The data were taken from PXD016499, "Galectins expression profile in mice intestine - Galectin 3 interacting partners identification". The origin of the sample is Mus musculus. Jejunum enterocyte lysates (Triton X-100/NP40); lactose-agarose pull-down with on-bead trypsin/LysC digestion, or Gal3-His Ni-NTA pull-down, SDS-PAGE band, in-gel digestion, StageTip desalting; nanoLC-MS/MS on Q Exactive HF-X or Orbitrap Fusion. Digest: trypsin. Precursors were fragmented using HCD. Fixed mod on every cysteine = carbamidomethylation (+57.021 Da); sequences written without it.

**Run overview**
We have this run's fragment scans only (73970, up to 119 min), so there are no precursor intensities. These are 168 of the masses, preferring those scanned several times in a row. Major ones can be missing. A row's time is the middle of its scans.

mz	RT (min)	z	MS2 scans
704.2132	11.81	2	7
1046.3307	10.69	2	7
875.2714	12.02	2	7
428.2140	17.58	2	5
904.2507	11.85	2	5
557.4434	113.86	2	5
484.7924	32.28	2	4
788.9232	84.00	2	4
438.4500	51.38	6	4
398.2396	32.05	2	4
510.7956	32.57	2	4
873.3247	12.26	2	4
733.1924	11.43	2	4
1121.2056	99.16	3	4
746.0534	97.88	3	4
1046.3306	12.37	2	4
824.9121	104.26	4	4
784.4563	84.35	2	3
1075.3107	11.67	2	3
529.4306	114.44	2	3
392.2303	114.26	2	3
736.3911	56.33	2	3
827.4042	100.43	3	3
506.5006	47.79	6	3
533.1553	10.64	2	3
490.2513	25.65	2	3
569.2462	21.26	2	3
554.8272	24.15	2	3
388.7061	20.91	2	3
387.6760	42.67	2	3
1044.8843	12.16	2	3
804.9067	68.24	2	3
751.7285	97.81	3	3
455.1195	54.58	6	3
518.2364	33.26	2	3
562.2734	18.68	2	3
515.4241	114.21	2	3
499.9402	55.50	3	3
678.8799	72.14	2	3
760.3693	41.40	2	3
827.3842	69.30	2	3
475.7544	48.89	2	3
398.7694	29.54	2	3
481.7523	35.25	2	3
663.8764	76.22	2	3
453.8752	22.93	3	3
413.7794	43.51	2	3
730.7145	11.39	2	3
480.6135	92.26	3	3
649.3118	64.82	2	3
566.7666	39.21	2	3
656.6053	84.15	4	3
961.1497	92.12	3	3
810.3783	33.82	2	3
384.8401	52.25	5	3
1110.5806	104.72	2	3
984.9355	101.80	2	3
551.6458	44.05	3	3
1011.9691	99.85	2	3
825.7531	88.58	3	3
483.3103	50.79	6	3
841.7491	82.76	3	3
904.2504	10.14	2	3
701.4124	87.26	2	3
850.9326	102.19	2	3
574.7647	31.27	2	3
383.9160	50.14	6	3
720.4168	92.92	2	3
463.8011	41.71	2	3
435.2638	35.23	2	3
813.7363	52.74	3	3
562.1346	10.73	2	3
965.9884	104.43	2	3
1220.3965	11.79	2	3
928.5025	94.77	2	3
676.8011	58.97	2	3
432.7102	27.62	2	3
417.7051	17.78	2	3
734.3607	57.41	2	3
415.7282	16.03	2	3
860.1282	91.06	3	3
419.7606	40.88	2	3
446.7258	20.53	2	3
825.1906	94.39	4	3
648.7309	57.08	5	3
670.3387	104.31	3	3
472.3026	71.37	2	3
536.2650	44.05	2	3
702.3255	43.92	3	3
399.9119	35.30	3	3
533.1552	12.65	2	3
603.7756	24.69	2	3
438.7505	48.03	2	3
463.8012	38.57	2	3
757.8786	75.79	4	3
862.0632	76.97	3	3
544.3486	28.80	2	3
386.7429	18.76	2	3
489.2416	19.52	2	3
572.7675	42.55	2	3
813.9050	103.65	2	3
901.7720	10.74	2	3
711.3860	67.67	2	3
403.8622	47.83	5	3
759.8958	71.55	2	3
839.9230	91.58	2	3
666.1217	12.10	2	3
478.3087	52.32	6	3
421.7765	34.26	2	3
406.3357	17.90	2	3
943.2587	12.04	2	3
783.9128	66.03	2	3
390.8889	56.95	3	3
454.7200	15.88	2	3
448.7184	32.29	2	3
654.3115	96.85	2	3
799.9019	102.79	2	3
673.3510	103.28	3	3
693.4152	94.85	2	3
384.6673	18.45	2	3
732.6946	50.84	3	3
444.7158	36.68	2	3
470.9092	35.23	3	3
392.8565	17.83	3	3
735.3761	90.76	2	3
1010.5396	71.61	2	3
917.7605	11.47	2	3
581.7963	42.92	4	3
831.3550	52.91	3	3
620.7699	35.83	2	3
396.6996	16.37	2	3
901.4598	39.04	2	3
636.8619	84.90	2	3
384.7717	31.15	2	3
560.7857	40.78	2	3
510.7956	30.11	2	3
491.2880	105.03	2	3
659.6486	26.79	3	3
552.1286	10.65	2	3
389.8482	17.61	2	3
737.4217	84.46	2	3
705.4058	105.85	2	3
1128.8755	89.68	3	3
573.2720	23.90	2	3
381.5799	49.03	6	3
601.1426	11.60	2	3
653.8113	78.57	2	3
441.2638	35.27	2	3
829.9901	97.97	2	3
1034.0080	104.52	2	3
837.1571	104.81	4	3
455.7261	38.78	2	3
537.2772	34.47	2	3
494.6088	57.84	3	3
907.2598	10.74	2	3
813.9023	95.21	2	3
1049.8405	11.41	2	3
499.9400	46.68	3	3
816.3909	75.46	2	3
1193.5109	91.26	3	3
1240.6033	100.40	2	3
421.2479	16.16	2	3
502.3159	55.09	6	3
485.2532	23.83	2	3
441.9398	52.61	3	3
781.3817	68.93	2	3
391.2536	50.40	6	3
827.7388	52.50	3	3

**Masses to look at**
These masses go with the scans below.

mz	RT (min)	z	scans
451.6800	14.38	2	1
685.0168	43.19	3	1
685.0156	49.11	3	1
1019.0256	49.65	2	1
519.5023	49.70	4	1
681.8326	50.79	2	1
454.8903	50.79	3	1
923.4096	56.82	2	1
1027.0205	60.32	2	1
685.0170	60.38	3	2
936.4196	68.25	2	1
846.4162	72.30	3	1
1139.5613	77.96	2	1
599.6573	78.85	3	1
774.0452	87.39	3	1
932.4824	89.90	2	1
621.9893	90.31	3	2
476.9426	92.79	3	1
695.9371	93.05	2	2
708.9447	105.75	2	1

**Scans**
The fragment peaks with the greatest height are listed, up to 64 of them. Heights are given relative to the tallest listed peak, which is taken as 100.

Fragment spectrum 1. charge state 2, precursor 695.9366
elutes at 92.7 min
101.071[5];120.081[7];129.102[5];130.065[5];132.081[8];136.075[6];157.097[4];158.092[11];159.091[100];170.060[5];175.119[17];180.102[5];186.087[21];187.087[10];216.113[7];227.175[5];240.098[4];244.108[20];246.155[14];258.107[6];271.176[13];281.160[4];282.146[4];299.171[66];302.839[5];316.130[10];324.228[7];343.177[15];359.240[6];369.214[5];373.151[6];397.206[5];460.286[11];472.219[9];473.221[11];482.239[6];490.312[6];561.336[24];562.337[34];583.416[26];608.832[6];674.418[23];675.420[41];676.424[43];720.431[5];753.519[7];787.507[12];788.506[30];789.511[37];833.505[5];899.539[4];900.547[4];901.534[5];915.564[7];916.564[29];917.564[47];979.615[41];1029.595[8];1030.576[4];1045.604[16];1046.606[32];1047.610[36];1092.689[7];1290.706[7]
What it could be:
* NALLPEGIPLLLK (90%)
Assignments:
101.071[5] = ?;120.081[7] = ?;129.102[5] = y1-H2O;130.065[5] = ?;132.081[8] = ?;136.075[6] = ?;157.097[4] = ?;158.092[11] = a2;159.091[100] = ?;170.060[5] = ?;175.119[17] = ?;180.102[5] = ?;186.087[21] = b2;187.087[10] = ?;216.113[7] = ?;227.175[5] = ?;240.098[4] = ?;244.108[20] = ?;246.155[14] = ?;258.107[6] = ?;271.176[13] = a3;281.160[4] = b3-H2O;282.146[4] = b3-NH3;299.171[66] = b3;302.839[5] = ?;316.130[10] = ?;324.228[7] = int LLP;343.177[15] = ?;359.240[6] = ?;369.214[5] = ?;373.151[6] = ?;397.206[5] = int LPEG;460.286[11] = ?;472.219[9] = ?;473.221[11] = ?;482.239[6] = ?;490.312[6] = y9++;561.336[24] = ?;562.337[34] = ?;583.416[26] = y5;608.832[6] = ?;674.418[23] = ?;675.420[41] = ?;676.424[43] = ?;720.431[5] = ?;753.519[7] = y7;787.507[12] = ?;788.506[30] = ?;789.511[37] = ?;833.505[5] = ?;899.539[4] = ?;900.547[4] = ?;901.534[5] = ?;915.564[7] = ?;916.564[29] = ?;917.564[47] = ?;979.615[41] = y9;1029.595[8] = ?;1030.576[4] = ?;1045.604[16] = ?;1046.606[32] = ?;1047.610[36] = ?;1092.689[7] = y10;1290.706[7] = ?

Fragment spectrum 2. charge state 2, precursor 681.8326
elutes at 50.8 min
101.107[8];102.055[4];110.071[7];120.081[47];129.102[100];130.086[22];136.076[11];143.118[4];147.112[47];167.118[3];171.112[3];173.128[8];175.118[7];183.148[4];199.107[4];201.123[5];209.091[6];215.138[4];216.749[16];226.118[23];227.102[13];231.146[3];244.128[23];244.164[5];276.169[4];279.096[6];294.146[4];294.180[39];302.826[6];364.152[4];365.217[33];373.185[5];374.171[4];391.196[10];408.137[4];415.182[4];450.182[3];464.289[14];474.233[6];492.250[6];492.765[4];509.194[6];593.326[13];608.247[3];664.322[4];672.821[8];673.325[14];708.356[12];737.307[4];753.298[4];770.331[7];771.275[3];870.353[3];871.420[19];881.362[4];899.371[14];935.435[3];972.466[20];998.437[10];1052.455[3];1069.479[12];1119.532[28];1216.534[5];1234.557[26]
What it could be:
* KDFTYDEVAFK (99%)
Assignments:
101.107[8] = a1;102.055[4] = immonium E;110.071[7] = ?;120.081[47] = immonium F;129.102[100] = y1-H2O;130.086[22] = y1-NH3;136.076[11] = immonium Y;143.118[4] = int VA-CO;147.112[47] = y1;167.118[3] = ?;171.112[3] = int VA;173.128[8] = ?;175.118[7] = ?;183.148[4] = ?;199.107[4] = ?;201.123[5] = ?;209.091[6] = ?;215.138[4] = ?;216.749[16] = ?;226.118[23] = b2-H2O;227.102[13] = b2-NH3;231.146[3] = ?;244.128[23] = b2;244.164[5] = ?;276.169[4] = y2-H2O;279.096[6] = int YD;294.146[4] = ?;294.180[39] = y2;302.826[6] = ?;364.152[4] = int DFT;365.217[33] = y3;373.185[5] = b3-H2O;374.171[4] = b3-NH3;391.196[10] = b3;408.137[4] = int YDE;415.182[4] = int DEVA;450.182[3] = ?;464.289[14] = y4;474.233[6] = b4-H2O;492.250[6] = b4;492.765[4] = ?;509.194[6] = ?;593.326[13] = y5;608.247[3] = ?;664.322[4] = ?;672.821[8] = prec-H2O++;673.325[14] = prec-NH3++;708.356[12] = y6;737.307[4] = ?;753.298[4] = b6-NH3;770.331[7] = b6;771.275[3] = ?;870.353[3] = ?;871.420[19] = y7;881.362[4] = b7-H2O;899.371[14] = b7;935.435[3] = ?;972.466[20] = y8;998.437[10] = b8;1052.455[3] = b9-NH3;1069.479[12] = b9;1119.532[28] = y9;1216.534[5] = b10;1234.557[26] = y10

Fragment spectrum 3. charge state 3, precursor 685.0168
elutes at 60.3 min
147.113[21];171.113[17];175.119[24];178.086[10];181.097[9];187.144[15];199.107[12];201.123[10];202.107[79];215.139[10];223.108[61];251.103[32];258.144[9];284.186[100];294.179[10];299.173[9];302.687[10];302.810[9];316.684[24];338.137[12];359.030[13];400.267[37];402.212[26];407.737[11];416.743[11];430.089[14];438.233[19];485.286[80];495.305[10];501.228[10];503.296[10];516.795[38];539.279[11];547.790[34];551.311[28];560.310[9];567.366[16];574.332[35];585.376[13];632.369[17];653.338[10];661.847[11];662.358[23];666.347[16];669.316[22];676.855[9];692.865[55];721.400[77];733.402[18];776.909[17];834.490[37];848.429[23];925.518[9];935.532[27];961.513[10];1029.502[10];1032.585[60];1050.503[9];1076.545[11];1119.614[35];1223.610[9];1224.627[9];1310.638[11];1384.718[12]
What it could be:
* LGQSDPAPLQH[+15.9949]QVDIYQK (35%)
* anything else (65%)
Assignments:
147.113[21] = y1;171.113[17] = b2;175.119[24] = ?;178.086[10] = ?;181.097[9] = ?;187.144[15] = ?;199.107[12] = ?;201.123[10] = ?;202.107[79] = ?;215.139[10] = ?;223.108[61] = ?;251.103[32] = ?;258.144[9] = y2-NH3;284.186[100] = ?;294.179[10] = ?;299.173[9] = b3;302.687[10] = ?;302.810[9] = ?;316.684[24] = ?;338.137[12] = ?;359.030[13] = ?;400.267[37] = ?;402.212[26] = ?;407.737[11] = ?;416.743[11] = ?;430.089[14] = ?;438.233[19] = y3;485.286[80] = ?;495.305[10] = ?;501.228[10] = b5;503.296[10] = ?;516.795[38] = ?;539.279[11] = ?;547.790[34] = ?;551.311[28] = y4;560.310[9] = ?;567.366[16] = ?;574.332[35] = ?;585.376[13] = ?;632.369[17] = ?;653.338[10] = ?;661.847[11] = ?;662.358[23] = ?;666.347[16] = y5;669.316[22] = b7;676.855[9] = ?;692.865[55] = y11++;721.400[77] = ?;733.402[18] = ?;776.909[17] = y13++;834.490[37] = ?;848.429[23] = ?;925.518[9] = ?;935.532[27] = ?;961.513[10] = ?;1029.502[10] = y8-NH3;1032.585[60] = ?;1050.503[9] = ?;1076.545[11] = ?;1119.614[35] = ?;1223.610[9] = ?;1224.627[9] = ?;1310.638[11] = ?;1384.718[12] = y11

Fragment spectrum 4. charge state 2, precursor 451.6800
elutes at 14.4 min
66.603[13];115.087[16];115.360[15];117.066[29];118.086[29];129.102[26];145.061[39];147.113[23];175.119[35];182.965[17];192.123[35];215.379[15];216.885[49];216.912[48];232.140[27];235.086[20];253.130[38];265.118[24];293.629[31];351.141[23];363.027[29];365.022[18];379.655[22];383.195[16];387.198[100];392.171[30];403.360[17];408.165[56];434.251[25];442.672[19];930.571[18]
What it could be:
* SGGDGHCGR (99%)
Assignments:
66.603[13] = ?;115.087[16] = ?;115.360[15] = ?;117.066[29] = a2;118.086[29] = ?;129.102[26] = ?;145.061[39] = b2;147.113[23] = ?;175.119[35] = y1;182.965[17] = ?;192.123[35] = ?;215.379[15] = ?;216.885[49] = ?;216.912[48] = ?;232.140[27] = y2;235.086[20] = ?;253.130[38] = ?;265.118[24] = y4++;293.629[31] = y5++;351.141[23] = y6++;363.027[29] = ?;365.022[18] = ?;379.655[22] = y7++;383.195[16] = ?;387.198[100] = ?;392.171[30] = y3;403.360[17] = ?;408.165[56] = y8++;434.251[25] = ?;442.672[19] = prec-H2O++;930.571[18] = ?

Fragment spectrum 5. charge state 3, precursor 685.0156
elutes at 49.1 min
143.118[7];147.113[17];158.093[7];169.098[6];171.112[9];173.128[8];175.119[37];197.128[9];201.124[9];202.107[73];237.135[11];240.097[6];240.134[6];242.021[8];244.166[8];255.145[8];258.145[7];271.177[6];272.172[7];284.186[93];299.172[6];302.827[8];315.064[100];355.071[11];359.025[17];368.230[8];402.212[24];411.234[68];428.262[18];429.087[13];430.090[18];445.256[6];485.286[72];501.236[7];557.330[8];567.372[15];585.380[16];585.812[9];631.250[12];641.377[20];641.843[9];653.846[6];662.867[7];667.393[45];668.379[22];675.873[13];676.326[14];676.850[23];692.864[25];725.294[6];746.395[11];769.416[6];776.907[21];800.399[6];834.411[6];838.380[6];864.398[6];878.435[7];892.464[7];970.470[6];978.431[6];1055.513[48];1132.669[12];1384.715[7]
What it could be:
* LGQSDPAPLQH[+15.9949]QVDIYQK (30%)
* LGQSDPAP[+15.9949]LQHQVDIYQK (5%)
* anything else (65%)
Assignments for the first candidate:
143.118[7] = a2;147.113[17] = y1;158.093[7] = ?;169.098[6] = ?;171.112[9] = b2;173.128[8] = ?;175.119[37] = ?;197.128[9] = ?;201.124[9] = ?;202.107[73] = ?;237.135[11] = ?;240.097[6] = ?;240.134[6] = ?;242.021[8] = ?;244.166[8] = ?;255.145[8] = ?;258.145[7] = y2-NH3;271.177[6] = a3;272.172[7] = ?;284.186[93] = ?;299.172[6] = b3;302.827[8] = ?;315.064[100] = ?;355.071[11] = ?;359.025[17] = ?;368.230[8] = ?;402.212[24] = ?;411.234[68] = ?;428.262[18] = ?;429.087[13] = ?;430.090[18] = ?;445.256[6] = ?;485.286[72] = ?;501.236[7] = b5;557.330[8] = ?;567.372[15] = ?;585.380[16] = ?;585.812[9] = ?;631.250[12] = ?;641.377[20] = ?;641.843[9] = ?;653.846[6] = ?;662.867[7] = ?;667.393[45] = ?;668.379[22] = ?;675.873[13] = ?;676.326[14] = ?;676.850[23] = ?;692.864[25] = y11++;725.294[6] = ?;746.395[11] = ?;769.416[6] = ?;776.907[21] = y13++;800.399[6] = ?;834.411[6] = y14++;838.380[6] = ?;864.398[6] = ?;878.435[7] = ?;892.464[7] = ?;970.470[6] = y17++;978.431[6] = ?;1055.513[48] = ?;1132.669[12] = ?;1384.715[7] = y11

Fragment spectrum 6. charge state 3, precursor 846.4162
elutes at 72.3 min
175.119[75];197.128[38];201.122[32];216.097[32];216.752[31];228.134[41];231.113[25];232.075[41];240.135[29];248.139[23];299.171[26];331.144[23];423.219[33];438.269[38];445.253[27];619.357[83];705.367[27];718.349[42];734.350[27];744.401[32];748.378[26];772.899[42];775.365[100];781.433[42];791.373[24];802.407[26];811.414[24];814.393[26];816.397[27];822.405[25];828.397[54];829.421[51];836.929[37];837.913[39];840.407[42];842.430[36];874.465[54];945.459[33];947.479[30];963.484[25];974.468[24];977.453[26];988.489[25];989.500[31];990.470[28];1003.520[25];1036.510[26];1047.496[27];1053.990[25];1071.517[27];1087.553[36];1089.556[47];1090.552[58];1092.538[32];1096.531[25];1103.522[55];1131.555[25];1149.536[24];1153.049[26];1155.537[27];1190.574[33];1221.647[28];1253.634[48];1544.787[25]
What it could be:
* QFASQANM[+15.9949]VGPWIQTKMEEIGR (90%)
Assignments:
175.119[75] = y1;197.128[38] = ?;201.122[32] = ?;216.097[32] = ?;216.752[31] = ?;228.134[41] = ?;231.113[25] = ?;232.075[41] = ?;240.135[29] = ?;248.139[23] = a2;299.171[26] = ?;331.144[23] = ?;423.219[33] = ?;438.269[38] = ?;445.253[27] = ?;619.357[83] = ?;705.367[27] = ?;718.349[42] = ?;734.350[27] = y6;744.401[32] = ?;748.378[26] = ?;772.899[42] = y13++;775.365[100] = ?;781.433[42] = ?;791.373[24] = ?;802.407[26] = ?;811.414[24] = ?;814.393[26] = ?;816.397[27] = ?;822.405[25] = ?;828.397[54] = ?;829.421[51] = ?;836.929[37] = ?;837.913[39] = ?;840.407[42] = prec-H2O+++;842.430[36] = ?;874.465[54] = ?;945.459[33] = ?;947.479[30] = ?;963.484[25] = y8;974.468[24] = ?;977.453[26] = ?;988.489[25] = y17++;989.500[31] = ?;990.470[28] = ?;1003.520[25] = ?;1036.510[26] = ?;1047.496[27] = ?;1053.990[25] = ?;1071.517[27] = ?;1087.553[36] = ?;1089.556[47] = ?;1090.552[58] = ?;1092.538[32] = ?;1096.531[25] = ?;1103.522[55] = ?;1131.555[25] = y20++;1149.536[24] = ?;1153.049[26] = ?;1155.537[27] = ?;1190.574[33] = ?;1221.647[28] = ?;1253.634[48] = ?;1544.787[25] = y13

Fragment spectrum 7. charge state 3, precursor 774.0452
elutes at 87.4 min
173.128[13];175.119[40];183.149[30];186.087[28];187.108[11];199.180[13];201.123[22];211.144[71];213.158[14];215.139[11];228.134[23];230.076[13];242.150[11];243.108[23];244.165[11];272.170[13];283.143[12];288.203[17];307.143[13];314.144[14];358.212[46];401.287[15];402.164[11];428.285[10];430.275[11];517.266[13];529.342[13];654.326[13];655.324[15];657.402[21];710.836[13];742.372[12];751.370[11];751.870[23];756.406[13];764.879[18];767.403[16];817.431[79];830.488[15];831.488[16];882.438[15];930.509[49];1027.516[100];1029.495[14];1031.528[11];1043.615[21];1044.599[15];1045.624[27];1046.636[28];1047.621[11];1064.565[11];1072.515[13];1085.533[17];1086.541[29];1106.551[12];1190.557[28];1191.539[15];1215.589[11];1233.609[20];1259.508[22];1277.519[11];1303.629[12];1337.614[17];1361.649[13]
What it could be:
* [+42.0106]-ENFSHPYCLSLLCQQILR (35%)
* anything else (65%)
Assignments:
173.128[13] = ?;175.119[40] = y1;183.149[30] = ?;186.087[28] = ?;187.108[11] = ?;199.180[13] = ?;201.123[22] = ?;211.144[71] = ?;213.158[14] = ?;215.139[11] = ?;228.134[23] = ?;230.076[13] = ?;242.150[11] = ?;243.108[23] = ?;244.165[11] = ?;272.170[13] = ?;283.143[12] = ?;288.203[17] = y2;307.143[13] = ?;314.144[14] = ?;358.212[46] = ?;401.287[15] = y3;402.164[11] = ?;428.285[10] = ?;430.275[11] = ?;517.266[13] = ?;529.342[13] = y4;654.326[13] = ?;655.324[15] = ?;657.402[21] = y5;710.836[13] = ?;742.372[12] = ?;751.370[11] = ?;751.870[23] = ?;756.406[13] = ?;764.879[18] = ?;767.403[16] = ?;817.431[79] = y6;830.488[15] = ?;831.488[16] = ?;882.438[15] = ?;930.509[49] = y7;1027.516[100] = ?;1029.495[14] = ?;1031.528[11] = ?;1043.615[21] = ?;1044.599[15] = ?;1045.624[27] = ?;1046.636[28] = ?;1047.621[11] = ?;1064.565[11] = ?;1072.515[13] = ?;1085.533[17] = ?;1086.541[29] = ?;1106.551[12] = ?;1190.557[28] = ?;1191.539[15] = ?;1215.589[11] = ?;1233.609[20] = ?;1259.508[22] = b10-H2O;1277.519[11] = b10;1303.629[12] = ?;1337.614[17] = ?;1361.649[13] = ?

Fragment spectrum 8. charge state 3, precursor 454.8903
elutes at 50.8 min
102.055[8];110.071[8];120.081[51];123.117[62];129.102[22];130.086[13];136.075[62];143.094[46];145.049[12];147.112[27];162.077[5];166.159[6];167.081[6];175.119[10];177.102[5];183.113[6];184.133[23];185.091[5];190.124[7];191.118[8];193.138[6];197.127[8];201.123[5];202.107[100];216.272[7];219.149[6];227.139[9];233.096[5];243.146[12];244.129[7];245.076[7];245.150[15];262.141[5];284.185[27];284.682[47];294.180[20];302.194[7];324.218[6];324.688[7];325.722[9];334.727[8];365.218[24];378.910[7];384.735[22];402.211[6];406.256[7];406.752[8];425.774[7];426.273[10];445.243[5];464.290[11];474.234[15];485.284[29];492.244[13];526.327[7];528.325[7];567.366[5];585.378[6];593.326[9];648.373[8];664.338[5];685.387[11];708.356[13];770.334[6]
Same neutral mass as scan 2, in a different charge state and at about the same time. Recurring here: that scan's b4, b6, y1, y2, y3, y4, y5 and y6.
What it could be:
* KDFTYDEVAFK (99%)
Assignments:
102.055[8] = immonium E;110.071[8] = ?;120.081[51] = immonium F;123.117[62] = ?;129.102[22] = y1-H2O;130.086[13] = y1-NH3;136.075[62] = immonium Y;143.094[46] = ?;145.049[12] = ?;147.112[27] = y1;162.077[5] = ?;166.159[6] = ?;167.081[6] = ?;175.119[10] = ?;177.102[5] = ?;183.113[6] = y3++;184.133[23] = ?;185.091[5] = ?;190.124[7] = ?;191.118[8] = ?;193.138[6] = ?;197.127[8] = ?;201.123[5] = ?;202.107[100] = ?;216.272[7] = ?;219.149[6] = ?;227.139[9] = ?;233.096[5] = ?;243.146[12] = ?;244.129[7] = b2;245.076[7] = ?;245.150[15] = ?;262.141[5] = ?;284.185[27] = ?;284.682[47] = ?;294.180[20] = y2;302.194[7] = ?;324.218[6] = ?;324.688[7] = ?;325.722[9] = ?;334.727[8] = ?;365.218[24] = y3;378.910[7] = ?;384.735[22] = ?;402.211[6] = ?;406.256[7] = ?;406.752[8] = ?;425.774[7] = ?;426.273[10] = ?;445.243[5] = ?;464.290[11] = y4;474.234[15] = b4-H2O;485.284[29] = ?;492.244[13] = b4;526.327[7] = ?;528.325[7] = ?;567.366[5] = ?;585.378[6] = ?;593.326[9] = y5;648.373[8] = ?;664.338[5] = ?;685.387[11] = ?;708.356[13] = y6;770.334[6] = b6

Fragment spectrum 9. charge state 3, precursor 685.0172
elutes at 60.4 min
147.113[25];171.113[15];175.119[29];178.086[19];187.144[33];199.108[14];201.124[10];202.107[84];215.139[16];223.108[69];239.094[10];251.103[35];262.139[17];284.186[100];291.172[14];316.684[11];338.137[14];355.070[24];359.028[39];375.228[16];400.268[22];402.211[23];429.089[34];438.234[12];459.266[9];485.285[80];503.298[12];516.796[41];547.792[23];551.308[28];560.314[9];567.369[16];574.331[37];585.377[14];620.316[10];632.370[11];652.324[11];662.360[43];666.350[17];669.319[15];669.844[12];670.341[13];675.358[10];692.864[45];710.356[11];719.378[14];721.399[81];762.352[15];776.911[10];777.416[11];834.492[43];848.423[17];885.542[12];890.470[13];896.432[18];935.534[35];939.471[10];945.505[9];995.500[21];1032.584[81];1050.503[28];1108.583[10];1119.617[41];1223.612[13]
What it could be:
* LGQSDPAPLQH[+15.9949]QVDIYQK (30%)
* LGQSDPAP[+15.9949]LQHQVDIYQK (5%)
* anything else (65%)
Assignments for the first candidate:
147.113[25] = y1;171.113[15] = b2;175.119[29] = ?;178.086[19] = ?;187.144[33] = ?;199.108[14] = ?;201.124[10] = ?;202.107[84] = ?;215.139[16] = ?;223.108[69] = ?;239.094[10] = ?;251.103[35] = ?;262.139[17] = ?;284.186[100] = ?;291.172[14] = ?;316.684[11] = ?;338.137[14] = ?;355.070[24] = ?;359.028[39] = ?;375.228[16] = ?;400.268[22] = ?;402.211[23] = ?;429.089[34] = ?;438.234[12] = y3;459.266[9] = ?;485.285[80] = ?;503.298[12] = ?;516.796[41] = ?;547.792[23] = ?;551.308[28] = ?;560.314[9] = ?;567.369[16] = ?;574.331[37] = ?;585.377[14] = ?;620.316[10] = ?;632.370[11] = ?;652.324[11] = ?;662.360[43] = ?;666.350[17] = y5;669.319[15] = b7;669.844[12] = ?;670.341[13] = ?;675.358[10] = ?;692.864[45] = y11++;710.356[11] = ?;719.378[14] = y12-H2O++;721.399[81] = ?;762.352[15] = ?;776.911[10] = y13++;777.416[11] = y13++ isotope;834.492[43] = ?;848.423[17] = ?;885.542[12] = ?;890.470[13] = ?;896.432[18] = ?;935.534[35] = ?;939.471[10] = ?;945.505[9] = ?;995.500[21] = ?;1032.584[81] = ?;1050.503[28] = ?;1108.583[10] = ?;1119.617[41] = ?;1223.612[13] = ?

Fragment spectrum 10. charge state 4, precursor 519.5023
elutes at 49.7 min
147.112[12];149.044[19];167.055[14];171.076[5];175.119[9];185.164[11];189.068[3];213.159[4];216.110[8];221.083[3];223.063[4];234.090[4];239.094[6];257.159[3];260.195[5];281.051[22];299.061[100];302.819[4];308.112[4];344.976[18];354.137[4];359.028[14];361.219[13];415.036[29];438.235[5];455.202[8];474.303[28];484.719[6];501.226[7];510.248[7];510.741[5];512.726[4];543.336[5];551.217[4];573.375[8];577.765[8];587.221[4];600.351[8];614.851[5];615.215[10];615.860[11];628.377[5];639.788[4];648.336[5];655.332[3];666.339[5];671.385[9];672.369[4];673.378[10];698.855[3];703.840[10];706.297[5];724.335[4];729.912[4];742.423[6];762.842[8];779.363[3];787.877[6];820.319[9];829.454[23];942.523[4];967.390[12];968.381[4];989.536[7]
What it could be: none found

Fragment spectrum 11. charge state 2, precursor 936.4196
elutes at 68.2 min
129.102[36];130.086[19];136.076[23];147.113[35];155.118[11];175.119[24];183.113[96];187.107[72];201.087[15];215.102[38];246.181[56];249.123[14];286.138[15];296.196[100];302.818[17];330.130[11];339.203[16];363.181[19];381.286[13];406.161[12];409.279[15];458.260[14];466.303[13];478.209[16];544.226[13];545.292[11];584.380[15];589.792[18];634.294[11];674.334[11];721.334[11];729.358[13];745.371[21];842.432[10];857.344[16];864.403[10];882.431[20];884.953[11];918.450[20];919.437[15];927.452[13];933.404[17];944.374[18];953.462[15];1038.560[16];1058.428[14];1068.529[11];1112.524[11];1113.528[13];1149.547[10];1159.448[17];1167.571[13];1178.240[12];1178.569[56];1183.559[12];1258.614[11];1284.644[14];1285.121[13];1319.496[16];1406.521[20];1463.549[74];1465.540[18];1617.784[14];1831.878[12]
What it could be:
* [+26.0157]-VGLIGSCTNSSYEDMGR (85%)
* anything else (15%)
Assignments:
129.102[36] = ?;130.086[19] = ?;136.076[23] = immonium Y;147.113[35] = ?;155.118[11] = a2;175.119[24] = y1;183.113[96] = b2;187.107[72] = ?;201.087[15] = ?;215.102[38] = ?;246.181[56] = ?;249.123[14] = ?;286.138[15] = ?;296.196[100] = b3;302.818[17] = ?;330.130[11] = ?;339.203[16] = ?;363.181[19] = y3;381.286[13] = a4;406.161[12] = ?;409.279[15] = b4;458.260[14] = ?;466.303[13] = b5;478.209[16] = y4;544.226[13] = ?;545.292[11] = ?;584.380[15] = ?;589.792[18] = ?;634.294[11] = ?;674.334[11] = ?;721.334[11] = ?;729.358[13] = ?;745.371[21] = ?;842.432[10] = ?;857.344[16] = y7;864.403[10] = ?;882.431[20] = ?;884.953[11] = ?;918.450[20] = ?;919.437[15] = ?;927.452[13] = ?;933.404[17] = ?;944.374[18] = y8;953.462[15] = ?;1038.560[16] = ?;1058.428[14] = y9;1068.529[11] = ?;1112.524[11] = ?;1113.528[13] = ?;1149.547[10] = ?;1159.448[17] = ?;1167.571[13] = ?;1178.240[12] = ?;1178.569[56] = ?;1183.559[12] = ?;1258.614[11] = ?;1284.644[14] = ?;1285.121[13] = ?;1319.496[16] = y11;1406.521[20] = y12;1463.549[74] = y13;1465.540[18] = ?;1617.784[14] = ?;1831.878[12] = ?

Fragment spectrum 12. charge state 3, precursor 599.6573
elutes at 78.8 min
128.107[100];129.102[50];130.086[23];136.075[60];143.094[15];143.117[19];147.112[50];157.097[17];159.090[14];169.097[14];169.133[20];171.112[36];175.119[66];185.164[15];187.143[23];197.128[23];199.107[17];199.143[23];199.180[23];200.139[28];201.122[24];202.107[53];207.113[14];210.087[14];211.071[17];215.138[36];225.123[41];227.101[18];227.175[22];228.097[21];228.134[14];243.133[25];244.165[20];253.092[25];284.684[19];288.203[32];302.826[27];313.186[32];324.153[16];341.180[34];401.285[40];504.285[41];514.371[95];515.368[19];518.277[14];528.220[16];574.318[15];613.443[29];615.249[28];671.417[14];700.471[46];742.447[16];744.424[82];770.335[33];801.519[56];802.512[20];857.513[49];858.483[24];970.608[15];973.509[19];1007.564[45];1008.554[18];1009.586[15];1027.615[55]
What it could be:
* [+42.0106]-LSFQHDPETSVLILR (85%)
* anything else (15%)
Assignments:
128.107[100] = a1;129.102[50] = ?;130.086[23] = ?;136.075[60] = ?;143.094[15] = ?;143.117[19] = ?;147.112[50] = ?;157.097[17] = ?;159.090[14] = ?;169.097[14] = ?;169.133[20] = ?;171.112[36] = ?;175.119[66] = y1;185.164[15] = ?;187.143[23] = ?;197.128[23] = ?;199.107[17] = ?;199.143[23] = ?;199.180[23] = ?;200.139[28] = ?;201.122[24] = ?;202.107[53] = ?;207.113[14] = ?;210.087[14] = ?;211.071[17] = ?;215.138[36] = a2;225.123[41] = b2-H2O;227.101[18] = ?;227.175[22] = ?;228.097[21] = ?;228.134[14] = ?;243.133[25] = b2;244.165[20] = ?;253.092[25] = ?;284.684[19] = ?;288.203[32] = y2;302.826[27] = ?;313.186[32] = ?;324.153[16] = ?;341.180[34] = ?;401.285[40] = y3;504.285[41] = ?;514.371[95] = y4;515.368[19] = ?;518.277[14] = ?;528.220[16] = int FQHD;574.318[15] = ?;613.443[29] = y5;615.249[28] = ?;671.417[14] = ?;700.471[46] = y6;742.447[16] = ?;744.424[82] = ?;770.335[33] = ?;801.519[56] = y7;802.512[20] = ?;857.513[49] = ?;858.483[24] = ?;970.608[15] = ?;973.509[19] = ?;1007.564[45] = ?;1008.554[18] = ?;1009.586[15] = ?;1027.615[55] = y9

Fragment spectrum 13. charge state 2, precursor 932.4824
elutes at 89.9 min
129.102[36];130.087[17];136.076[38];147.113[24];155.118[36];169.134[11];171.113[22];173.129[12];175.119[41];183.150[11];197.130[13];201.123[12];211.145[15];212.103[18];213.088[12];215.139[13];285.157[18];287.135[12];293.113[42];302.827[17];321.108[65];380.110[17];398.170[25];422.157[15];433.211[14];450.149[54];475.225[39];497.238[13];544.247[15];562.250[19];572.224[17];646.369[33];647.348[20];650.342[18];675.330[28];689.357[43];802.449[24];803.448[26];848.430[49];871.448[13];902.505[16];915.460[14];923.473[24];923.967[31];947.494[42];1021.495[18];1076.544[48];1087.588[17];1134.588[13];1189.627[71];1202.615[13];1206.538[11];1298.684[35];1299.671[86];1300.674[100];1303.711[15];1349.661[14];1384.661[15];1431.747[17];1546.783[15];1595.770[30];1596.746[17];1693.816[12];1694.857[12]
What it could be:
* [+42.0106]-KFDEILEVSDGIMVAR (45%)
* anything else (55%)
Assignments:
129.102[36] = ?;130.087[17] = ?;136.076[38] = ?;147.113[24] = ?;155.118[36] = ?;169.134[11] = ?;171.113[22] = b1;173.129[12] = ?;175.119[41] = y1;183.150[11] = ?;197.130[13] = ?;201.123[12] = ?;211.145[15] = ?;212.103[18] = ?;213.088[12] = ?;215.139[13] = ?;285.157[18] = ?;287.135[12] = ?;293.113[42] = ?;302.827[17] = ?;321.108[65] = ?;380.110[17] = ?;398.170[25] = ?;422.157[15] = ?;433.211[14] = b3;450.149[54] = ?;475.225[39] = ?;497.238[13] = ?;544.247[15] = b4-H2O;562.250[19] = b4;572.224[17] = ?;646.369[33] = y6;647.348[20] = ?;650.342[18] = ?;675.330[28] = b5;689.357[43] = ?;802.449[24] = ?;803.448[26] = ?;848.430[49] = y8;871.448[13] = ?;902.505[16] = ?;915.460[14] = ?;923.473[24] = prec-H2O++;923.967[31] = prec-NH3++;947.494[42] = y9;1021.495[18] = ?;1076.544[48] = y10;1087.588[17] = ?;1134.588[13] = ?;1189.627[71] = y11;1202.615[13] = ?;1206.538[11] = ?;1298.684[35] = ?;1299.671[86] = ?;1300.674[100] = ?;1303.711[15] = ?;1349.661[14] = ?;1384.661[15] = ?;1431.747[17] = y13;1546.783[15] = y14;1595.770[30] = ?;1596.746[17] = ?;1693.816[12] = y15;1694.857[12] = ?

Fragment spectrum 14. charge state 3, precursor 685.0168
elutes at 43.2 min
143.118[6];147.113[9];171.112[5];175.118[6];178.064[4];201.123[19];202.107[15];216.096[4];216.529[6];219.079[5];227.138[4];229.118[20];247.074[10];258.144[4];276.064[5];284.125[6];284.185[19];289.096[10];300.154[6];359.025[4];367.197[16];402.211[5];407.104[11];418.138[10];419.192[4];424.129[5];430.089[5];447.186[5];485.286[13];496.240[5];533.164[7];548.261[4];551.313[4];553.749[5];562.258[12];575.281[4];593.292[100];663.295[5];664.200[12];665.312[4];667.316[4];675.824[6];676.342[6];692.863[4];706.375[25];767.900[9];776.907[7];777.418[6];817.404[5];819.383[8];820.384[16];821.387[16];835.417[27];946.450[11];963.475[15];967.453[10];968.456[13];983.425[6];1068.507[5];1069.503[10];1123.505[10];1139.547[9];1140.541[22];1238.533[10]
What it could be:
* LGQSDPAPLQH[+15.9949]QVDIYQK (30%)
* LGQSDPAP[+15.9949]LQHQVDIYQK (5%)
* anything else (65%)
Assignments for the first candidate:
143.118[6] = a2;147.113[9] = y1;171.112[5] = b2;175.118[6] = ?;178.064[4] = ?;201.123[19] = ?;202.107[15] = ?;216.096[4] = ?;216.529[6] = ?;219.079[5] = ?;227.138[4] = ?;229.118[20] = ?;247.074[10] = ?;258.144[4] = y2-NH3;276.064[5] = ?;284.125[6] = ?;284.185[19] = ?;289.096[10] = ?;300.154[6] = ?;359.025[4] = ?;367.197[16] = ?;402.211[5] = ?;407.104[11] = ?;418.138[10] = ?;419.192[4] = ?;424.129[5] = ?;430.089[5] = ?;447.186[5] = ?;485.286[13] = ?;496.240[5] = ?;533.164[7] = ?;548.261[4] = ?;551.313[4] = y4;553.749[5] = ?;562.258[12] = ?;575.281[4] = ?;593.292[100] = ?;663.295[5] = ?;664.200[12] = ?;665.312[4] = ?;667.316[4] = ?;675.824[6] = ?;676.342[6] = ?;692.863[4] = y11++;706.375[25] = ?;767.900[9] = y13-H2O++;776.907[7] = y13++;777.418[6] = ?;817.404[5] = ?;819.383[8] = ?;820.384[16] = ?;821.387[16] = ?;835.417[27] = ?;946.450[11] = ?;963.475[15] = ?;967.453[10] = ?;968.456[13] = ?;983.425[6] = ?;1068.507[5] = ?;1069.503[10] = ?;1123.505[10] = ?;1139.547[9] = ?;1140.541[22] = ?;1238.533[10] = ?

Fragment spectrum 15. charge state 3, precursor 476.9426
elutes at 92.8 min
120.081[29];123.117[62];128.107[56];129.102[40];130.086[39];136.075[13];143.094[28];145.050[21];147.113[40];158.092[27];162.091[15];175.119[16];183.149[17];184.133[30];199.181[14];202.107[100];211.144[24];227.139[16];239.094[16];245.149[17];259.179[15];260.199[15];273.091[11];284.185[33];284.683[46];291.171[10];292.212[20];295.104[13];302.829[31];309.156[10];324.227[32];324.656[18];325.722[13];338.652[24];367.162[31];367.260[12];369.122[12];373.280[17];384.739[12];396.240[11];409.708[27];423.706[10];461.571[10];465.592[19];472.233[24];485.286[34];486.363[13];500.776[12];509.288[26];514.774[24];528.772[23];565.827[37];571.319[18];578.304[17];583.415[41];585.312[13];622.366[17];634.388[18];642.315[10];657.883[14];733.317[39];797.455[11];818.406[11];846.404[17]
What it could be:
* NALLPEGIPLLLK + a calcium ion in place of two protons (+37.947 Da) (site open) (90%)
Assignments:
120.081[29] = ?;123.117[62] = ?;128.107[56] = ?;129.102[40] = y1-H2O;130.086[39] = y1-NH3;136.075[13] = ?;143.094[28] = ?;145.050[21] = ?;147.113[40] = y1;158.092[27] = a2;162.091[15] = ?;175.119[16] = ?;183.149[17] = ?;184.133[30] = ?;199.181[14] = ?;202.107[100] = ?;211.144[24] = ?;227.139[16] = ?;239.094[16] = ?;245.149[17] = ?;259.179[15] = ?;260.199[15] = y2;273.091[11] = ?;284.185[33] = ?;284.683[46] = ?;291.171[10] = ?;292.212[20] = y5++;295.104[13] = ?;302.829[31] = ?;309.156[10] = ?;324.227[32] = int LLP;324.656[18] = ?;325.722[13] = ?;338.652[24] = ?;367.162[31] = ?;367.260[12] = ?;369.122[12] = ?;373.280[17] = y3;384.739[12] = ?;396.240[11] = ?;409.708[27] = ?;423.706[10] = ?;461.571[10] = ?;465.592[19] = ?;472.233[24] = ?;485.286[34] = ?;486.363[13] = y4;500.776[12] = y9-NH3++;509.288[26] = y9++;514.774[24] = ?;528.772[23] = ?;565.827[37] = y10++;571.319[18] = ?;578.304[17] = ?;583.415[41] = y5;585.312[13] = ?;622.366[17] = y11++;634.388[18] = ?;642.315[10] = ?;657.883[14] = y12++;733.317[39] = b7;797.455[11] = ?;818.406[11] = a8;846.404[17] = b8

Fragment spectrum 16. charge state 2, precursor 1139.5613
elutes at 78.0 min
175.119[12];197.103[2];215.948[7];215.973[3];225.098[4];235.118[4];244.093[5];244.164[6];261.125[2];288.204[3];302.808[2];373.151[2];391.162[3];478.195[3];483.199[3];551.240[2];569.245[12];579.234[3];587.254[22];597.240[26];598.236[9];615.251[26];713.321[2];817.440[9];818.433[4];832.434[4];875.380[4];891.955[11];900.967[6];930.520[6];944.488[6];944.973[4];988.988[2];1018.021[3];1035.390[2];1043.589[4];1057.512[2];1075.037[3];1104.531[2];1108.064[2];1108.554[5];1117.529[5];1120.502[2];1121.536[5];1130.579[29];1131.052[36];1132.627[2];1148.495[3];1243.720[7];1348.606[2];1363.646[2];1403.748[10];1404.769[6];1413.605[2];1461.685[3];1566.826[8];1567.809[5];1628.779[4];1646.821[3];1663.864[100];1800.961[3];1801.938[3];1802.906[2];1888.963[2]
What it could be:
* ENFSHPYCLSLLCQQILR (99%)
Assignments:
175.119[12] = y1;197.103[2] = int SH-CO;215.948[7] = ?;215.973[3] = ?;225.098[4] = int SH;235.118[4] = int HP;244.093[5] = b2;244.164[6] = ?;261.125[2] = int PY;288.204[3] = y2;302.808[2] = ?;373.151[2] = b3-H2O;391.162[3] = b3;478.195[3] = b4;483.199[3] = ?;551.240[2] = ?;569.245[12] = ?;579.234[3] = ?;587.254[22] = a5;597.240[26] = b5-H2O;598.236[9] = b5-NH3;615.251[26] = b5;713.321[2] = ?;817.440[9] = y6;818.433[4] = ?;832.434[4] = y13++;875.380[4] = b7;891.955[11] = y14-H2O++;900.967[6] = y14++;930.520[6] = y7;944.488[6] = y15++;944.973[4] = ?;988.988[2] = ?;1018.021[3] = y16++;1035.390[2] = b8;1043.589[4] = y8;1057.512[2] = ?;1075.037[3] = y17++;1104.531[2] = ?;1108.064[2] = ?;1108.554[5] = ?;1117.529[5] = ?;1120.502[2] = ?;1121.536[5] = ?;1130.579[29] = ?;1131.052[36] = prec-NH3++;1132.627[2] = ?;1148.495[3] = b9;1243.720[7] = y10;1348.606[2] = b11;1363.646[2] = ?;1403.748[10] = y11;1404.769[6] = ?;1413.605[2] = ?;1461.685[3] = b12;1566.826[8] = y12;1567.809[5] = ?;1628.779[4] = ?;1646.821[3] = y13-NH3;1663.864[100] = y13;1800.961[3] = ?;1801.938[3] = ?;1802.906[2] = ?;1888.963[2] = ?

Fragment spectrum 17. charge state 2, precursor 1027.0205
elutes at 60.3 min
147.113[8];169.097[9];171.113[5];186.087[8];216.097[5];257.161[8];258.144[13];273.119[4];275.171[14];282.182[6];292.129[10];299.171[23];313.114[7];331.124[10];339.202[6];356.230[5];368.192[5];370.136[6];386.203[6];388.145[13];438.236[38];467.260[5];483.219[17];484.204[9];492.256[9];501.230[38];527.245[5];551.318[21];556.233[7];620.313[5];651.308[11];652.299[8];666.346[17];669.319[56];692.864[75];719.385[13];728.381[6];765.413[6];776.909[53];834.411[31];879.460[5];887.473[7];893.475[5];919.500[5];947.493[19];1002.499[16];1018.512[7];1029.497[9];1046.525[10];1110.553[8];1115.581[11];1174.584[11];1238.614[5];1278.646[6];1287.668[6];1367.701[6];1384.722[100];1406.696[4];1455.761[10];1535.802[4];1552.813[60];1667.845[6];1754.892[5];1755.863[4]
What it could be:
* LGQSDPAPLQH[+15.9949]QVDIYQK (90%)
Assignments:
147.113[8] = y1;169.097[9] = int PA;171.113[5] = b2;186.087[8] = int GQ;216.097[5] = int QS;257.161[8] = y2-H2O;258.144[13] = y2-NH3;273.119[4] = int GQS;275.171[14] = y2;282.182[6] = int APL;292.129[10] = int YQ;299.171[23] = b3;313.114[7] = int QSD-H2O;331.124[10] = int QSD;339.202[6] = int PLQ;356.230[5] = ?;368.192[5] = b4-H2O;370.136[6] = ?;386.203[6] = b4;388.145[13] = int GQSD;438.236[38] = y3;467.260[5] = ?;483.219[17] = b5-H2O;484.204[9] = b5-NH3;492.256[9] = int PLQH[+15.9949];501.230[38] = b5;527.245[5] = ?;551.318[21] = y4;556.233[7] = ?;620.313[5] = int PLQH[+15.9949]Q;651.308[11] = b7-H2O;652.299[8] = b7-NH3;666.346[17] = y5;669.319[56] = b7;692.864[75] = y11++;719.385[13] = y12-H2O++;728.381[6] = y12++;765.413[6] = y6;776.909[53] = y13++;834.411[31] = ?;879.460[5] = b9;887.473[7] = ?;893.475[5] = y7;919.500[5] = ?;947.493[19] = ?;1002.499[16] = ?;1018.512[7] = prec-NH3++;1029.497[9] = y8-NH3;1046.525[10] = y8;1110.553[8] = ?;1115.581[11] = ?;1174.584[11] = y9;1238.614[5] = ?;1278.646[6] = ?;1287.668[6] = y10;1367.701[6] = y11-NH3;1384.722[100] = y11;1406.696[4] = ?;1455.761[10] = y12;1535.802[4] = ?;1552.813[60] = y13;1667.845[6] = y14;1754.892[5] = ?;1755.863[4] = ?

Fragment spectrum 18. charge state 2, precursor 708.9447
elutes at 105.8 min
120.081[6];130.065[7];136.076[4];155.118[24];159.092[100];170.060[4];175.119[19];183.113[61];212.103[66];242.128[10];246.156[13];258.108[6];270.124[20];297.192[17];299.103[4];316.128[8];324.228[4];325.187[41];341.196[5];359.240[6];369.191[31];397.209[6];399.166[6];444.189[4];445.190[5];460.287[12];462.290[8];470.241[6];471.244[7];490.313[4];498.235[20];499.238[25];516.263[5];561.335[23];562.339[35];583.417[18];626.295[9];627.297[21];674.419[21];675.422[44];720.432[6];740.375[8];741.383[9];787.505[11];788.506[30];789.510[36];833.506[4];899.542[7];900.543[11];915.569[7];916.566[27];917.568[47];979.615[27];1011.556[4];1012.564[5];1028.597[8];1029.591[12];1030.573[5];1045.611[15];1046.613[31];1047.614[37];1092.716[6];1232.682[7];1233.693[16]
What it could be:
* [+26.0157]-NALLPEGIPLLLK (35%)
* anything else (65%)
Assignments:
120.081[6] = ?;130.065[7] = ?;136.076[4] = ?;155.118[24] = ?;159.092[100] = ?;170.060[4] = ?;175.119[19] = ?;183.113[61] = ?;212.103[66] = b2;242.128[10] = ?;246.156[13] = ?;258.108[6] = ?;270.124[20] = ?;297.192[17] = a3;299.103[4] = ?;316.128[8] = ?;324.228[4] = ?;325.187[41] = b3;341.196[5] = ?;359.240[6] = ?;369.191[31] = ?;397.209[6] = ?;399.166[6] = ?;444.189[4] = ?;445.190[5] = ?;460.287[12] = ?;462.290[8] = ?;470.241[6] = ?;471.244[7] = ?;490.313[4] = y9++;498.235[20] = ?;499.238[25] = ?;516.263[5] = ?;561.335[23] = ?;562.339[35] = ?;583.417[18] = y5;626.295[9] = ?;627.297[21] = ?;674.419[21] = ?;675.422[44] = ?;720.432[6] = ?;740.375[8] = ?;741.383[9] = ?;787.505[11] = ?;788.506[30] = ?;789.510[36] = ?;833.506[4] = ?;899.542[7] = ?;900.543[11] = ?;915.569[7] = ?;916.566[27] = ?;917.568[47] = ?;979.615[27] = y9;1011.556[4] = ?;1012.564[5] = ?;1028.597[8] = ?;1029.591[12] = ?;1030.573[5] = ?;1045.611[15] = ?;1046.613[31] = ?;1047.614[37] = ?;1092.716[6] = ?;1232.682[7] = ?;1233.693[16] = ?

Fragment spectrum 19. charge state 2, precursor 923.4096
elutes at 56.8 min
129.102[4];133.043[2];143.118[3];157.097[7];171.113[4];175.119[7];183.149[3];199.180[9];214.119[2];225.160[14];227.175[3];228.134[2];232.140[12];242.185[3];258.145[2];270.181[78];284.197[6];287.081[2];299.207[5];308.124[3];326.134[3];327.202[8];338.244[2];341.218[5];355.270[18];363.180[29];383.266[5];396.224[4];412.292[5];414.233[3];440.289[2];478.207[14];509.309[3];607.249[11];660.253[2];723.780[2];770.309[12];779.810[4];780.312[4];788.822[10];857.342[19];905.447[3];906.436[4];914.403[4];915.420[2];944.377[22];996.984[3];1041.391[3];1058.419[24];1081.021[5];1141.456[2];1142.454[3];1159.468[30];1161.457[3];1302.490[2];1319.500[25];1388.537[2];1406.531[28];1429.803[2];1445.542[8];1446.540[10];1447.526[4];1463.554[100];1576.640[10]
Compared with scan 11, the neutral mass is about 26.02 Da lighter. Recurring here: that scan's y3, y4, y7, y8, y9, y11, y12 and y13. Moved by the same mass: scan 11's b2 to 157.097, b3 to 270.181, b4 to 383.266, b5 to 440.289.
What it could be:
* VGLIGSCTNSSYEDMGR (99%)
Assignments:
129.102[4] = a2;133.043[2] = immonium C(cam);143.118[3] = int GL-CO;157.097[7] = b2;171.113[4] = int GL;175.119[7] = y1;183.149[3] = ?;199.180[9] = int LI-CO;214.119[2] = ?;225.160[14] = ?;227.175[3] = int LI;228.134[2] = ?;232.140[12] = y2;242.185[3] = a3;258.145[2] = int IGS;270.181[78] = b3;284.197[6] = int GLI;287.081[2] = ?;299.207[5] = ?;308.124[3] = ?;326.134[3] = ?;327.202[8] = ?;338.244[2] = ?;341.218[5] = int GLIG;355.270[18] = a4;363.180[29] = y3;383.266[5] = b4;396.224[4] = ?;412.292[5] = a5;414.233[3] = ?;440.289[2] = b5;478.207[14] = y4;509.309[3] = b6-H2O;607.249[11] = y5;660.253[2] = y11++;723.780[2] = ?;770.309[12] = y6;779.810[4] = y14-H2O++;780.312[4] = y14-NH3++;788.822[10] = y14++;857.342[19] = y7;905.447[3] = ?;906.436[4] = ?;914.403[4] = prec-H2O++;915.420[2] = ?;944.377[22] = y8;996.984[3] = ?;1041.391[3] = y9-NH3;1058.419[24] = y9;1081.021[5] = ?;1141.456[2] = y10-H2O;1142.454[3] = y10-H2O isotope;1159.468[30] = y10;1161.457[3] = ?;1302.490[2] = ?;1319.500[25] = y11;1388.537[2] = ?;1406.531[28] = y12;1429.803[2] = ?;1445.542[8] = y13-H2O;1446.540[10] = y13-H2O isotope;1447.526[4] = ?;1463.554[100] = y13;1576.640[10] = y14

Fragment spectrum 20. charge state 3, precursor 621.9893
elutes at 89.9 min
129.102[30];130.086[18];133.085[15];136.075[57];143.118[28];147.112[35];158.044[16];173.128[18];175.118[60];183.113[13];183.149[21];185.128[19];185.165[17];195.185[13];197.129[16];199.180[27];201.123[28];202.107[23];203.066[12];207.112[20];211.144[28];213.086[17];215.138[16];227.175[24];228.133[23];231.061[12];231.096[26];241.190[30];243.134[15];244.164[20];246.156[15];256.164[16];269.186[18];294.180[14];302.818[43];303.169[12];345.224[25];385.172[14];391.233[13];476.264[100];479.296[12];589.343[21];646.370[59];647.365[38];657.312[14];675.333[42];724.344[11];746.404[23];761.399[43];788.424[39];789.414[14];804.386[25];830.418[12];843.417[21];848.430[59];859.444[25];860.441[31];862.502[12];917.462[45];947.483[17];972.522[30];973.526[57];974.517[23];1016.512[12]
What it could be: unidentified

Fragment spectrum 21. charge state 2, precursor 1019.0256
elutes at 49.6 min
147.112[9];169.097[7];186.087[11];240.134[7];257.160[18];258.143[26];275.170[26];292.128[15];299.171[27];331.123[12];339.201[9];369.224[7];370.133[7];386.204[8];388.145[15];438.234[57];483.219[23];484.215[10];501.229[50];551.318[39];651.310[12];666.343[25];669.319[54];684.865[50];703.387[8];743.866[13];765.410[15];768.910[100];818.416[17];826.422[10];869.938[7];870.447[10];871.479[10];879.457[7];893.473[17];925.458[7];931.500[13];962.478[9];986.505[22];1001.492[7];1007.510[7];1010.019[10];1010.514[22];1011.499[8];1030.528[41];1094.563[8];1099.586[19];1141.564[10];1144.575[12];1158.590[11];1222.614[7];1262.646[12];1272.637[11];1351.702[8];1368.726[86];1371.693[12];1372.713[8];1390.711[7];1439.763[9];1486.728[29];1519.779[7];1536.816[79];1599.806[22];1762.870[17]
Relative to scan 17, this peptide measures about 15.99 Da lighter. Recurring here: that scan's b9, y1, y2, y3, y4, y5, y6 and y7. Shifted by that mass, divided by the ion's charge: that scan's y8 to 1030.528, y9 to 1158.590, y11 to 1368.726, y11++ to 684.865, y12 to 1439.763.
What it could be:
* LGQSDPAPLQHQVDIYQK (99%)
Assignments:
147.112[9] = y1;169.097[7] = int PA;186.087[11] = int GQ;240.134[7] = ?;257.160[18] = y2-H2O;258.143[26] = y2-NH3;275.170[26] = y2;292.128[15] = int YQ;299.171[27] = b3;331.123[12] = int QSD;339.201[9] = int PLQ;369.224[7] = ?;370.133[7] = ?;386.204[8] = b4;388.145[15] = int GQSD;438.234[57] = y3;483.219[23] = b5-H2O;484.215[10] = ?;501.229[50] = b5;551.318[39] = y4;651.310[12] = b7-H2O;666.343[25] = y5;669.319[54] = b7;684.865[50] = y11++;703.387[8] = int PLQHQV;743.866[13] = b14++;765.410[15] = y6;768.910[100] = y13++;818.416[17] = ?;826.422[10] = y14++;869.938[7] = y15++;870.447[10] = y15++ isotope;871.479[10] = ?;879.457[7] = b9;893.473[17] = y7;925.458[7] = y16-NH3++;931.500[13] = ?;962.478[9] = y17++;986.505[22] = ?;1001.492[7] = ?;1007.510[7] = b10;1010.019[10] = prec-H2O++;1010.514[22] = prec-NH3++;1011.499[8] = ?;1030.528[41] = y8;1094.563[8] = ?;1099.586[19] = ?;1141.564[10] = y9-NH3;1144.575[12] = b11;1158.590[11] = y9;1222.614[7] = ?;1262.646[12] = ?;1272.637[11] = b12;1351.702[8] = y11-NH3;1368.726[86] = y11;1371.693[12] = b13;1372.713[8] = ?;1390.711[7] = ?;1439.763[9] = y12;1486.728[29] = b14;1519.779[7] = y13-NH3;1536.816[79] = y13;1599.806[22] = b15;1762.870[17] = b16

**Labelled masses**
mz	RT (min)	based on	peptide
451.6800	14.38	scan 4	SGGDGHCGR
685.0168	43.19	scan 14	LGQSDPAPLQH[+15.9949]QVDIYQK (only a guess)
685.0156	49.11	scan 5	LGQSDPAPLQH[+15.9949]QVDIYQK (only a guess)
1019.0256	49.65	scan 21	LGQSDPAPLQHQVDIYQK
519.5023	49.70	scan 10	unknown
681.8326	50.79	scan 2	KDFTYDEVAFK
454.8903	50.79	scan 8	KDFTYDEVAFK
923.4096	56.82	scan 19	VGLIGSCTNSSYEDMGR
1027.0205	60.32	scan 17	LGQSDPAPLQH[+15.9949]QVDIYQK
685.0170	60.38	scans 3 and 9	LGQSDPAPLQH[+15.9949]QVDIYQK (only a guess)
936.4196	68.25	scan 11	[+26.0157]-VGLIGSCTNSSYEDMGR
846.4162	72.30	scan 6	QFASQANM[+15.9949]VGPWIQTKMEEIGR
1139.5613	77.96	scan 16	ENFSHPYCLSLLCQQILR
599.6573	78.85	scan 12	[+42.0106]-LSFQHDPETSVLILR
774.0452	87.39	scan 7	[+42.0106]-ENFSHPYCLSLLCQQILR (only a guess)
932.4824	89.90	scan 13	[+42.0106]-KFDEILEVSDGIMVAR (only a guess)
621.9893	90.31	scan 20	unknown
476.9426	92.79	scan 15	NALLPEGIPLLLK plus a calcium ion in place of two protons (+37.947 Da), site not determined
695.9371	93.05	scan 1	NALLPEGIPLLLK
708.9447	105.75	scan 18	[+26.0157]-NALLPEGIPLLLK (only a guess)